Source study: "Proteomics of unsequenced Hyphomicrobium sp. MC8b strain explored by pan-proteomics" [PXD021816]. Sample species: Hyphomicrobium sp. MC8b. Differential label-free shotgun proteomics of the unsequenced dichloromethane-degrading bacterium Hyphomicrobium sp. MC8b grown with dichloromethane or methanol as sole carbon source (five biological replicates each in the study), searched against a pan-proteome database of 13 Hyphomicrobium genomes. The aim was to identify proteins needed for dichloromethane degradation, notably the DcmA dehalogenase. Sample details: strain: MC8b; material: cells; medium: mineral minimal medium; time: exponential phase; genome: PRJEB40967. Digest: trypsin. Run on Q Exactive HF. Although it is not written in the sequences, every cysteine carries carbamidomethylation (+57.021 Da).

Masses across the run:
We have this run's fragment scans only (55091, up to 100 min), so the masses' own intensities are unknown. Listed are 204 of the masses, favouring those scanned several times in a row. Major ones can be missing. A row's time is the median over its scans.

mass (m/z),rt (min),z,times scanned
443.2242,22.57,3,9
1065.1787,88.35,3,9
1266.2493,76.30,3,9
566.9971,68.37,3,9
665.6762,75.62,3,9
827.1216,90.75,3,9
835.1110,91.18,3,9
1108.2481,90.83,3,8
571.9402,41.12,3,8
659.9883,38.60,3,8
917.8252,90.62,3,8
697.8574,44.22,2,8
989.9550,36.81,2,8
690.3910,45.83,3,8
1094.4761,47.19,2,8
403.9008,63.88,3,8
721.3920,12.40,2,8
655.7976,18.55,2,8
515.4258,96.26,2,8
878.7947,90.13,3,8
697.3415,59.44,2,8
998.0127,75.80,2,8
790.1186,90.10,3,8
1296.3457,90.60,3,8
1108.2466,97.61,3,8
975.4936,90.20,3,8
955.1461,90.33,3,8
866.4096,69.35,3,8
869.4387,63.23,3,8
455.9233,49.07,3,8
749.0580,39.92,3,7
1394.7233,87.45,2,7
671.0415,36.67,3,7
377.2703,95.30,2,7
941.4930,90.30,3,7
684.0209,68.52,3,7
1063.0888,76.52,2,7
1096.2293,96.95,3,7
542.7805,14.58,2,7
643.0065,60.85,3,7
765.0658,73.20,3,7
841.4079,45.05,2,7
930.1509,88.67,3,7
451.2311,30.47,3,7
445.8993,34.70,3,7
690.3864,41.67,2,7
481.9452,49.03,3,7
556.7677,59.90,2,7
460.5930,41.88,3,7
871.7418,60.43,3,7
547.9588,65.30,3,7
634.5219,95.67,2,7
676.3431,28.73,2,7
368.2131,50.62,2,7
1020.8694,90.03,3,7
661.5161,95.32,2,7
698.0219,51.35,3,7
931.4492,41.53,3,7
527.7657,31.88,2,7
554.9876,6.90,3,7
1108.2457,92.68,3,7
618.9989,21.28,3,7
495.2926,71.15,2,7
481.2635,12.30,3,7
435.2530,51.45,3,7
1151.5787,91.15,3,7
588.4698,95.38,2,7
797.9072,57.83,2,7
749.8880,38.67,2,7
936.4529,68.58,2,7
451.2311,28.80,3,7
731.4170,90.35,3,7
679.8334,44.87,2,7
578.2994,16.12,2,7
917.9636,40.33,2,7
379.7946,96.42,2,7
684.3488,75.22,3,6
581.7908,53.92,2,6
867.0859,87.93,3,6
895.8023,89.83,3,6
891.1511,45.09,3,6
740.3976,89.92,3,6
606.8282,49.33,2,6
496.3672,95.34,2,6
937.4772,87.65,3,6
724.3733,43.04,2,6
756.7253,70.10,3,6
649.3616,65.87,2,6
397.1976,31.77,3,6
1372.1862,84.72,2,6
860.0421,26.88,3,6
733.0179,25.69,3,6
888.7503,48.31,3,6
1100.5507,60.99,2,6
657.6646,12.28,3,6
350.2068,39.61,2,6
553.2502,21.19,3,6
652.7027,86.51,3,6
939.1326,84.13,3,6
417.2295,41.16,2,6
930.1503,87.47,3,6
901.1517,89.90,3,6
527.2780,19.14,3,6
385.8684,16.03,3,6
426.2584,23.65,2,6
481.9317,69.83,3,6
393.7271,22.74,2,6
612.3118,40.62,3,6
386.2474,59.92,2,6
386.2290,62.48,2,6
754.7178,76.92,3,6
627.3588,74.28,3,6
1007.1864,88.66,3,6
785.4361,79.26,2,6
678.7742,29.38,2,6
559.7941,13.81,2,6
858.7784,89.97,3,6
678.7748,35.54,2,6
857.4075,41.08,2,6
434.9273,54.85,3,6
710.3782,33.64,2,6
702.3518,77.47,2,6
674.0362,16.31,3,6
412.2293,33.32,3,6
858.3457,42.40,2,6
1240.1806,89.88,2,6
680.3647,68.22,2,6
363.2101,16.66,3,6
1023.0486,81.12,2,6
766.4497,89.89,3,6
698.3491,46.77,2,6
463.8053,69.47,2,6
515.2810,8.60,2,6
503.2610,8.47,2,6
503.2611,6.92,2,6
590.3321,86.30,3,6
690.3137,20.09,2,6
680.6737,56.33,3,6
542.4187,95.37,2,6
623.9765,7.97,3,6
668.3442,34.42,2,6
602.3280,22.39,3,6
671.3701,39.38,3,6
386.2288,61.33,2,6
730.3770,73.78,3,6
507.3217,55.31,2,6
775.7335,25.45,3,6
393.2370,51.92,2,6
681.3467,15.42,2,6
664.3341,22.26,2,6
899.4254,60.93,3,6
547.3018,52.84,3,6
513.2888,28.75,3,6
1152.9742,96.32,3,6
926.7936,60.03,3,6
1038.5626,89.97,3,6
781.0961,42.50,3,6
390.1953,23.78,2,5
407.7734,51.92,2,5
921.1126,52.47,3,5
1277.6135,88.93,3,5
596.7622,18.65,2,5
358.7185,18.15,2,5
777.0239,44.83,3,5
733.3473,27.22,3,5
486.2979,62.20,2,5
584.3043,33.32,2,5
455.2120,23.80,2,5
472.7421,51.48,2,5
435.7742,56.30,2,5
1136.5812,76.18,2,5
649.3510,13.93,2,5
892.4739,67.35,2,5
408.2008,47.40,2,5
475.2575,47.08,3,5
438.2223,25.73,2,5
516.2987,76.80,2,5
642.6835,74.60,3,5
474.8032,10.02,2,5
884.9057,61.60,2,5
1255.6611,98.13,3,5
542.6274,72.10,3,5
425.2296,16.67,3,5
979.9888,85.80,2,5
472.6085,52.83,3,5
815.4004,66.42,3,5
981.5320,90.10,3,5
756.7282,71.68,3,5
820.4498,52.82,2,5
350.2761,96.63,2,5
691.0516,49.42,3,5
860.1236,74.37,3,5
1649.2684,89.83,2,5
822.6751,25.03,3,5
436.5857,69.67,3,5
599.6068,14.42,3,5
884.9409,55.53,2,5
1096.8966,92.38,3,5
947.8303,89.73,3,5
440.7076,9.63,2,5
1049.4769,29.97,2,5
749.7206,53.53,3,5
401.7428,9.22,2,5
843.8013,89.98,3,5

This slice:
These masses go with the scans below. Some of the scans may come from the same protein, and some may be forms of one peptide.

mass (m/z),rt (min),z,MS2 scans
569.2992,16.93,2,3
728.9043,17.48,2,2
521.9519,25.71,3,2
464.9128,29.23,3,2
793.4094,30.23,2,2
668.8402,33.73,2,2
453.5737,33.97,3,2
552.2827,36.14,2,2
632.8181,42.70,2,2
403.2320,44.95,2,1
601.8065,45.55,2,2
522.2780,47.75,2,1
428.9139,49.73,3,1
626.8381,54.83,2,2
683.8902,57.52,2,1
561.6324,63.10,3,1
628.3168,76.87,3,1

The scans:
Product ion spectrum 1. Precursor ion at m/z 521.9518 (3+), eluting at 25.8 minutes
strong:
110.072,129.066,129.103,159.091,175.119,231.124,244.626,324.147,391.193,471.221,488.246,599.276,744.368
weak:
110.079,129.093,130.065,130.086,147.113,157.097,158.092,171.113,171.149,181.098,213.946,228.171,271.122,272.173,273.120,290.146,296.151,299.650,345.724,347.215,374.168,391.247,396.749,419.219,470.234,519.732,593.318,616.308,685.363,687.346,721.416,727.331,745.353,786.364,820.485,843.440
Match: VKHWLGVGAQPTDR 98%
Peaks accounted for: 110.072 = immonium H, 129.066 = int GA, 129.103 = int GV-CO, 157.097 = int GV, 158.092 = y1-NH3, 159.091 = immonium W, 171.113 = int LG, 175.119 = y1, 228.171 = b2, 244.626 = y4++, 273.120 = y2-NH3, 290.146 = y2, 296.151 = int HW-CO, 299.650 = y5-H2O++, 324.147 = int HW, 347.215 = b3-H2O, 374.168 = y3-NH3, 391.193 = y3, 470.234 = y4-H2O, 471.221 = y4-NH3, 488.246 = y4, 599.276 = y5-NH3, 616.308 = y5, 687.346 = y6, 721.416 = b6, 727.331 = y7-NH3, 744.368 = y7, 820.485 = b7, 843.440 = y8

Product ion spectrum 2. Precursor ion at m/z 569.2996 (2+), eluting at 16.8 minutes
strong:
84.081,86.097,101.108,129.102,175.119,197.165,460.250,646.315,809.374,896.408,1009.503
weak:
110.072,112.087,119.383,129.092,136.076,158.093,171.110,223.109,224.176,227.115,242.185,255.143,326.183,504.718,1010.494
Match: KISYGEGVER 99%
Peaks accounted for: 84.081 = immonium K-NH3, 86.097 = immonium L/I, 101.108 = a1, 112.087 = immonium R-NH3, 136.076 = immonium Y, 158.093 = y1-NH3, 175.119 = y1, 224.176 = b2-H2O, 242.185 = b2, 460.250 = y4, 646.315 = y6, 809.374 = y7, 896.408 = y8, 1009.503 = y9

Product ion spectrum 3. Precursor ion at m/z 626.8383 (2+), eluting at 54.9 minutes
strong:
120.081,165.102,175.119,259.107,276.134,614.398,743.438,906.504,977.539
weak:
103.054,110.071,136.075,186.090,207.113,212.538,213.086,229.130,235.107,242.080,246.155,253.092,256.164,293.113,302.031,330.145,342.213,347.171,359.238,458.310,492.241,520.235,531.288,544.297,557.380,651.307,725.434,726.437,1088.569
Match: FQAYEGVVIAR 99%
Peaks accounted for: 120.081 = immonium F, 136.075 = immonium Y, 175.119 = y1, 207.113 = int AY-CO, 229.130 = y2-NH3, 235.107 = int AY, 246.155 = y2, 256.164 = int GVV, 259.107 = b2-NH3, 276.134 = b2, 293.113 = int YE, 330.145 = b3-NH3, 342.213 = y3-NH3, 347.171 = b3, 359.238 = y3, 458.310 = y4, 544.297 = y10-H2O++, 557.380 = y5, 614.398 = y6, 725.434 = y7-H2O, 743.438 = y7, 906.504 = y8, 977.539 = y9, 1088.569 = y10-NH3

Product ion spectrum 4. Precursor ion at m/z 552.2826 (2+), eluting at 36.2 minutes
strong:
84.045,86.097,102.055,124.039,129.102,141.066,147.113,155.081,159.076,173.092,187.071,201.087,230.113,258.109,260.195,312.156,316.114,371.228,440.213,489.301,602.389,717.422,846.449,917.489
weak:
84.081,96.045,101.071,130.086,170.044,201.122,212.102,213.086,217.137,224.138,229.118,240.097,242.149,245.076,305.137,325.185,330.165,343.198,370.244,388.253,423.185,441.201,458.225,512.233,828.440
Match: GEAEDLTQIK 99%
Peaks accounted for: 84.045 = immonium E-H2O, 84.081 = immonium K-NH3, 86.097 = immonium L/I, 101.071 = immonium Q, 102.055 = immonium E, 129.102 = y1-H2O, 130.086 = y1-NH3, 147.113 = y1, 159.076 = a2, 173.092 = int EA-CO, 187.071 = b2, 201.087 = int EA, 201.122 = int DL-CO, 229.118 = int DL, 230.113 = a3, 240.097 = b3-H2O, 242.149 = int QI, 245.076 = int ED, 258.109 = b3, 260.195 = y2, 312.156 = int DLT-H2O, 316.114 = int AED, 325.185 = int LTQ-H2O, 330.165 = int DLT, 343.198 = int LTQ, 370.244 = y3-H2O, 371.228 = y3-NH3, 388.253 = y3, 458.225 = int DLTQ, 489.301 = y4, 602.389 = y5, 717.422 = y6, 828.440 = y7-H2O, 846.449 = y7, 917.489 = y8

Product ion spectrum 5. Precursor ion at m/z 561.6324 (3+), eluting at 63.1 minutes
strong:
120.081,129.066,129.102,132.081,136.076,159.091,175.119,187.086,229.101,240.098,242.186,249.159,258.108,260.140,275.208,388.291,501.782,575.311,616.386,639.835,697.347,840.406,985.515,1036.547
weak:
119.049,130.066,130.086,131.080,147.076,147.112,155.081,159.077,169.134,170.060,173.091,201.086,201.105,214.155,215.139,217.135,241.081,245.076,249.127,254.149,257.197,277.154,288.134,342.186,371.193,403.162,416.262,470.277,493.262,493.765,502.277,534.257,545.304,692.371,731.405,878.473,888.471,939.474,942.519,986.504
Match: YIEQIGTFDPMLKK 99%
Peaks accounted for: 120.081 = immonium F, 129.102 = y1-H2O, 130.086 = y1-NH3, 136.076 = immonium Y, 147.112 = y1, 249.159 = a2, 257.197 = y2-H2O, 275.208 = y2, 277.154 = b2, 342.186 = int PML, 371.193 = int IEQ, 388.291 = y3, 470.277 = int PMLK, 534.257 = b4, 575.311 = y10++, 616.386 = y5, 731.405 = y6, 878.473 = y7, 1036.547 = y9

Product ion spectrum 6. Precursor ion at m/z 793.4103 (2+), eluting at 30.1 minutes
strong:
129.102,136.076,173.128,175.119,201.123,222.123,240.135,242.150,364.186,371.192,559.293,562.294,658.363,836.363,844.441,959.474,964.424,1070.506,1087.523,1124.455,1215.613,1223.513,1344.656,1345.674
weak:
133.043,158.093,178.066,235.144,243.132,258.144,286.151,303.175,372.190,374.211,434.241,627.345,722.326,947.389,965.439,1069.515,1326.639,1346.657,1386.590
Match: GAIEKQDWVGQAQR 99%
Peaks accounted for: 158.093 = y1-NH3, 175.119 = y1, 240.135 = int EK-H2O, 242.150 = b3, 243.132 = int IE, 258.144 = int EK, 286.151 = y2-NH3, 303.175 = y2, 371.192 = b4, 372.190 = int KQD, 374.211 = y3, 559.293 = y5, 627.345 = b6, 658.363 = y6, 844.441 = y7, 959.474 = y8, 1069.515 = y9-H2O, 1070.506 = y9-NH3, 1087.523 = y9, 1215.613 = y10, 1326.639 = y11-H2O, 1344.656 = y11

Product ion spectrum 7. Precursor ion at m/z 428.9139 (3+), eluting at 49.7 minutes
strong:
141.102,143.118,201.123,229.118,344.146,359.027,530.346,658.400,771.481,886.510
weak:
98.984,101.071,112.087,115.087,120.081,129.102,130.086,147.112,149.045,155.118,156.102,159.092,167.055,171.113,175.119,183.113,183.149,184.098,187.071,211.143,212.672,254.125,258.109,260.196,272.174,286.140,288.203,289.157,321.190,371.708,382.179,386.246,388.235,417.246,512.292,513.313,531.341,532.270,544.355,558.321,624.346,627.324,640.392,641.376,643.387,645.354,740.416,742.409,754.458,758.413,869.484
Match: GIDIDLQNRLK 99%
Peaks accounted for: 101.071 = immonium Q, 112.087 = immonium R-NH3, 129.102 = y1-H2O, 130.086 = y1-NH3, 143.118 = a2, 147.112 = y1, 171.113 = b2, 201.123 = int ID-CO, 229.118 = int ID, 260.196 = y2, 286.140 = b3, 321.190 = y5-NH3++, 344.146 = int DID, 386.246 = y6++, 512.292 = int LQNR, 513.313 = y4-NH3, 530.346 = y4, 641.376 = y5-NH3, 658.400 = y5, 754.458 = y6-NH3, 771.481 = y6, 869.484 = y7-NH3, 886.510 = y7

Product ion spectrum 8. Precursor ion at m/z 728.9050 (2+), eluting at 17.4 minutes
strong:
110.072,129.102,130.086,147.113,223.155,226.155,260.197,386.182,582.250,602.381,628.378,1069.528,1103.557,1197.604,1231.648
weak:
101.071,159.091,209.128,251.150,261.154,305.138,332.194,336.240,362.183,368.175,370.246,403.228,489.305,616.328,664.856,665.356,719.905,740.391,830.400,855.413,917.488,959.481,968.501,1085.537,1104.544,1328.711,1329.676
Against scan 4, the neutral mass is about 353.24 Da heavier. Shared peaks include that scan's y1, y2, y4, y5 and y8.
Match: KPKGEAEDLTQIK 99%
Peaks accounted for: 101.071 = immonium Q, 129.102 = y1-H2O, 130.086 = y1-NH3, 147.113 = y1, 209.128 = b2-NH3, 226.155 = b2, 260.197 = y2, 336.240 = b3-H2O, 362.183 = b7-NH3++, 370.246 = y3-H2O, 489.305 = y4, 602.381 = y5, 616.328 = y11++, 664.856 = y12++, 665.356 = y12++ 13C, 719.905 = parent-H2O++, 740.391 = b7, 855.413 = b8, 917.488 = y8, 968.501 = b9, 1085.537 = y10-H2O, 1103.557 = y10, 1197.604 = b11, 1231.648 = y11, 1328.711 = y12

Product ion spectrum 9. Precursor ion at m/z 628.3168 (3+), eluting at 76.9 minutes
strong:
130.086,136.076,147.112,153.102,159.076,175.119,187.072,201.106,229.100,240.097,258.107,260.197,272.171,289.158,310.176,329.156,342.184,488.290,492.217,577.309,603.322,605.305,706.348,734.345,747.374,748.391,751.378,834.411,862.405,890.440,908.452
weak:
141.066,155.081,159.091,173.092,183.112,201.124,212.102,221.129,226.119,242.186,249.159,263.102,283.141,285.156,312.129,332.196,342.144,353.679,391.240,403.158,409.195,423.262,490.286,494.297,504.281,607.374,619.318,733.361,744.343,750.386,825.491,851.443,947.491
Match: DGRYIEQIGTFDPMLK 99%
Peaks accounted for: 130.086 = y1-NH3, 136.076 = immonium Y, 141.066 = int GT-H2O, 147.112 = y1, 159.076 = int GT, 201.106 = int PM-CO, 229.100 = int PM, 240.097 = int EQ-H2O, 242.186 = y2-H2O, 258.107 = int EQ, 260.197 = y2, 263.102 = int FD, 312.129 = b3-NH3, 329.156 = b3, 342.184 = int PML, 391.240 = y3, 488.290 = y4, 492.217 = b4, 577.309 = a5, 603.322 = y5, 605.305 = b5, 706.348 = a6, 733.361 = y6-NH3, 734.345 = b6, 750.386 = y6, 834.411 = y7-NH3, 851.443 = y7, 862.405 = b7, 890.440 = y8-H2O, 908.452 = y8

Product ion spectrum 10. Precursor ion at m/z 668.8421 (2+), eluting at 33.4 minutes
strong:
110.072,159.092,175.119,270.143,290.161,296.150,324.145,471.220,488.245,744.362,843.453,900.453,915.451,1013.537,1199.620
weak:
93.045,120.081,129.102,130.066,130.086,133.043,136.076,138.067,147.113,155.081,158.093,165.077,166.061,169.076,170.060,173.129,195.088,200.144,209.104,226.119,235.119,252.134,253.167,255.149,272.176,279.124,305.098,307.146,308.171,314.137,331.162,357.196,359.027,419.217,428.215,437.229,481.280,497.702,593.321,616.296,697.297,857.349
Compared with scan 1, this peptide measures about 227.16 Da lighter. The peaks in common include that scan's y1, y4 and y7. Shifted by that mass: scan 1's b7 to 593.321 (b5 here).
Match: HWLGVGAQPTDR 99%
Peaks accounted for: 110.072 = immonium H, 158.093 = y1-NH3, 159.092 = immonium W, 175.119 = y1, 226.119 = int QP, 296.150 = a2, 314.137 = int PTD, 324.145 = b2, 419.217 = b3-H2O, 437.229 = b3, 471.220 = y4-NH3, 488.245 = y4, 593.321 = b5, 744.362 = y7, 900.453 = y9, 1013.537 = y10, 1199.620 = y11

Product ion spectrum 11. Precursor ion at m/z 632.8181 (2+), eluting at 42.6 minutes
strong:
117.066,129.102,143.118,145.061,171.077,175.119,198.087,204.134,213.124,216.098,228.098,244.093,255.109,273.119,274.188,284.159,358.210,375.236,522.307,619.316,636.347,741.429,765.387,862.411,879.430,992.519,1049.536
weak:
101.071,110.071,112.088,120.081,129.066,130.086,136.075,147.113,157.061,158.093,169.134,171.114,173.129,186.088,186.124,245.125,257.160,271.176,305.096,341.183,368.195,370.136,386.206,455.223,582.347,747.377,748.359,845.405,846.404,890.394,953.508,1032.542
Match: SGAGINENFTVR 50%; alternatively SGAGLNENFTVR 50%
The I/L forms fit the peaks equally well.
Peaks accounted for (best match): 101.071 = int GA-CO, 112.088 = immonium R-NH3, 117.066 = a2, 120.081 = immonium F, 129.066 = int GA, 143.118 = int GI-CO, 145.061 = b2, 158.093 = y1-NH3, 171.114 = int GI, 175.119 = y1, 186.088 = int GAG, 198.087 = b3-H2O, 216.098 = b3, 244.093 = int NE, 245.125 = a4, 255.109 = b4-H2O, 257.160 = y2-NH3, 273.119 = b4, 274.188 = y2, 358.210 = y3-NH3, 368.195 = b5-H2O, 375.236 = y3, 386.206 = b5, 522.307 = y4, 619.316 = y5-NH3, 636.347 = y5, 747.377 = y6-H2O, 748.359 = y6-NH3, 765.387 = y6, 862.411 = y7-NH3, 879.430 = y7, 890.394 = b9, 992.519 = y8, 1049.536 = y9

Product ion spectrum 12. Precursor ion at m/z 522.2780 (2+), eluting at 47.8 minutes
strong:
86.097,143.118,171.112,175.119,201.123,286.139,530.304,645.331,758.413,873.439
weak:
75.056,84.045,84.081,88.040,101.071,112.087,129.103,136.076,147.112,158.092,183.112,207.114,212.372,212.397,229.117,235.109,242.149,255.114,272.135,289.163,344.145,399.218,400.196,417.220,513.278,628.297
Against scan 7, the neutral mass is about 241.18 Da lighter. The peaks in common include that scan's b2 and b3. Moved by the same mass: scan 7's y4 to 289.163 (y2 here), y5 to 417.220 (y3 here), y6 to 530.304 (y4 here), y7 to 645.331 (y5 here).
Match: GIDIDLQNR 99%
Peaks accounted for: 84.045 = immonium Q-NH3, 86.097 = immonium L/I, 88.040 = immonium D, 101.071 = immonium Q, 112.087 = immonium R-NH3, 143.118 = a2, 158.092 = y1-NH3, 171.112 = b2, 175.119 = y1, 201.123 = int ID-CO, 229.117 = int ID, 242.149 = int LQ, 272.135 = y2-NH3, 286.139 = b3, 289.163 = y2, 344.145 = int DID, 399.218 = b4, 400.196 = y3-NH3, 417.220 = y3, 530.304 = y4, 628.297 = y5-NH3, 645.331 = y5, 758.413 = y6, 873.439 = y7

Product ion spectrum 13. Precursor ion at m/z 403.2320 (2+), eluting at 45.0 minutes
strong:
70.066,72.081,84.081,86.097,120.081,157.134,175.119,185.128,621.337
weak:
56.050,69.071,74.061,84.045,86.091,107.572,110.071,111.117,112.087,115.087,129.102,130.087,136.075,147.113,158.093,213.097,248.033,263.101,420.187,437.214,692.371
Match: LAAIFDR 90%
Peaks accounted for: 86.097 = immonium L/I, 112.087 = immonium R-NH3, 120.081 = immonium F, 157.134 = a2, 158.093 = y1-NH3, 175.119 = y1, 185.128 = b2, 263.101 = int FD, 420.187 = y3-NH3, 437.214 = y3, 621.337 = y5, 692.371 = y6

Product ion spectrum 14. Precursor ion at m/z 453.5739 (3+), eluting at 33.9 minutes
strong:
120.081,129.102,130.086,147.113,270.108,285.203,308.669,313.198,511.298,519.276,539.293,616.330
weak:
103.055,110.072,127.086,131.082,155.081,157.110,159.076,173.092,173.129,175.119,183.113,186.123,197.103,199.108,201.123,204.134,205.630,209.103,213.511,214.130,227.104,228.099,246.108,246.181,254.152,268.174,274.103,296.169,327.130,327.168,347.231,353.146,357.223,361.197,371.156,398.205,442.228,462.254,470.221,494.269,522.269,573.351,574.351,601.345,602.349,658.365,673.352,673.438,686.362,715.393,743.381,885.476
Match: RGVPEFGPGDTVK 99%
Peaks accounted for: 120.081 = immonium F, 127.086 = int GP-CO, 129.102 = y1-H2O, 130.086 = y1-NH3, 147.113 = y1, 155.081 = int GP, 173.129 = int TV-CO, 183.113 = int TV-H2O, 197.103 = b2-NH3, 199.108 = int PE-CO, 201.123 = int TV, 205.630 = b4++, 214.130 = b2, 227.104 = int PE, 246.181 = y2, 254.152 = int GVP, 270.108 = int PGD, 274.103 = int GDT, 285.203 = a3, 296.169 = b3-NH3, 308.669 = y6++, 313.198 = b3, 327.130 = int GPGD, 347.231 = y3, 371.156 = int PGDT, 462.254 = y4, 470.221 = int PGDTV, 511.298 = a5, 519.276 = y5, 522.269 = b5-NH3, 539.293 = b5, 616.330 = y6, 658.365 = a6, 673.352 = y7, 686.362 = b6, 715.393 = a7, 743.381 = b7

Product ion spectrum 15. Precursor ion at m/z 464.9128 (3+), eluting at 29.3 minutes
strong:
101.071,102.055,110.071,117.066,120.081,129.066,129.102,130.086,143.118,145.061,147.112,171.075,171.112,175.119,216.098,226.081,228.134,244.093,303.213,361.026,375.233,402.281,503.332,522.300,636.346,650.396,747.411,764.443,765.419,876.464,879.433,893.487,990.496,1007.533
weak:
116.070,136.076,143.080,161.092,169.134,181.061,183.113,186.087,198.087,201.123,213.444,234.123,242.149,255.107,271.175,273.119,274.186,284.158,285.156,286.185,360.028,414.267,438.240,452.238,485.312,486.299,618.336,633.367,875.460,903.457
Match: SGAGINENFTVRK 50%; alternatively SGAGLNENFTVRK 50%
The I/L forms fit the peaks equally well.
Peaks accounted for (best match): 101.071 = int GA-CO, 102.055 = immonium E, 117.066 = a2, 120.081 = immonium F, 129.066 = int GA, 129.102 = y1-H2O, 130.086 = y1-NH3, 143.118 = int GI-CO, 145.061 = b2, 147.112 = y1, 171.112 = int GI, 183.113 = int TV-H2O, 186.087 = int GAG, 198.087 = b3-H2O, 201.123 = int TV, 216.098 = b3, 226.081 = int NE-H2O, 228.134 = int IN, 242.149 = int AGI, 244.093 = int NE, 255.107 = b4-H2O, 273.119 = b4, 285.156 = int GIN, 286.185 = y2-NH3, 303.213 = y2, 402.281 = y3, 438.240 = y7-H2O++, 485.312 = y4-H2O, 486.299 = y4-NH3, 503.332 = y4, 633.367 = y5-NH3, 650.396 = y5, 747.411 = y6-NH3, 764.443 = y6, 875.460 = y7-H2O, 876.464 = y7-NH3, 893.487 = y7, 990.496 = y8-NH3, 1007.533 = y8

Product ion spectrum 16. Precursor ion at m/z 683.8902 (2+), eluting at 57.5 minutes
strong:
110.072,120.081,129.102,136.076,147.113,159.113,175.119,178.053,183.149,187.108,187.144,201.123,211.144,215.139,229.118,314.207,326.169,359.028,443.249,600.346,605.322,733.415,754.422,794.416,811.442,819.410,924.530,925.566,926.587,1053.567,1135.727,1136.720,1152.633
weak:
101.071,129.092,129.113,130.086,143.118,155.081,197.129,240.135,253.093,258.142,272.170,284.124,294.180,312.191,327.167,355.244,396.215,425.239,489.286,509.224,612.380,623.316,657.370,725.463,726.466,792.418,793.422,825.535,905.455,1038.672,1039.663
Match: TIVEIGPGPGGLTR 99%
Peaks accounted for: 129.113 = immonium R, 155.081 = int GP, 175.119 = y1, 187.144 = a2, 197.129 = b2-H2O, 201.123 = int VE-CO, 215.139 = b2, 229.118 = int VE, 314.207 = b3, 425.239 = b4-H2O, 443.249 = b4, 600.346 = y6, 657.370 = y7, 754.422 = y8, 794.416 = y9-NH3, 811.442 = y9, 924.530 = y10, 1053.567 = y11, 1152.633 = y12

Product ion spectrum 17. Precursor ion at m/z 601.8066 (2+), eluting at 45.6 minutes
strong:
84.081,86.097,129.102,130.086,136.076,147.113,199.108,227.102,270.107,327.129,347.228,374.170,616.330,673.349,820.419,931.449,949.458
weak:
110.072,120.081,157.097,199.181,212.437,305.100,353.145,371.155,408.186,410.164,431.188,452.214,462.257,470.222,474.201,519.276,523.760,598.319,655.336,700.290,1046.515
Compared with scan 14, the neutral mass is about 156.10 Da lighter. The peaks in common include scan 14's y1, y3, y4, y5, y6 and y7. Shifted by that mass: scan 14's b3 to 157.097 (b2 here).
Match: GVPEFGPGDTVK 99%
Peaks accounted for: 84.081 = immonium K-NH3, 120.081 = immonium F, 129.102 = a2, 130.086 = y1-NH3, 147.113 = y1, 157.097 = b2, 199.108 = int PE-CO, 227.102 = int PE, 270.107 = int PGD, 327.129 = int GPGD, 347.228 = y3, 371.155 = int PGDT, 374.170 = int PEF, 462.257 = y4, 470.222 = int PGDTV, 519.276 = y5, 523.760 = y10++, 598.319 = y6-H2O, 616.330 = y6, 655.336 = y7-H2O, 673.349 = y7, 820.419 = y8, 931.449 = y9-H2O, 949.458 = y9, 1046.515 = y10

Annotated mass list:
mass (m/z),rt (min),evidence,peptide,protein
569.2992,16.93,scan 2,KISYGEGVER,rplS
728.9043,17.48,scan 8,KPKGEAEDLTQIK,rplS
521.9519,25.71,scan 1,VKHWLGVGAQPTDR,rpsP
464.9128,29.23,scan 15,SGAGINENFTVRK (I or L uncertain),rplS
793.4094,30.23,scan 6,GAIEKQDWVGQAQR,rplS
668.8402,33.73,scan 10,HWLGVGAQPTDR,rpsP
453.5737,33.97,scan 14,RGVPEFGPGDTVK,rplS
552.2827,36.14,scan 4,GEAEDLTQIK,rplS
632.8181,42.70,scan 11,SGAGINENFTVR (I or L uncertain),rplS
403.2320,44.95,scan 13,LAAIFDR,rsmA
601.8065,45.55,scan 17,GVPEFGPGDTVK,rplS
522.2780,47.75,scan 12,GIDIDLQNR,rplS
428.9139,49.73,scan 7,GIDIDLQNRLK,rplS
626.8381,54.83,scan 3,FQAYEGVVIAR,rplS
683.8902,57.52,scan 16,TIVEIGPGPGGLTR,rsmA
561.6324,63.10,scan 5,YIEQIGTFDPMLKK,rpsP
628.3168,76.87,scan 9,DGRYIEQIGTFDPMLK,rpsP

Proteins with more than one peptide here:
- Scans 1, 5, 9 and 10: 4 peptides of Small ribosomal subunit protein bS16 (rpsP, N0BGU0, Hyphomicrobium denitrificans). These scans cover residues 30-46 and 59-72 of its 122 residues.
- Scans 2, 3, 4, 6, 7, 8, 11, 12, 14, 15 and 17: 11 peptides of Large ribosomal subunit protein bL19 (rplS, A0A1I7NT53, Hyphomicrobium facile). These scans cover residues 19-31, 59-91, 149-172 and 201-214 of its 231 residues.
- Scans 13 and 16: 2 peptides of Ribosomal RNA small subunit methyltransferase A (rsmA, N0BB44, Hyphomicrobium denitrificans). These scans cover residues 53-66 and 278-284 of its 290 residues.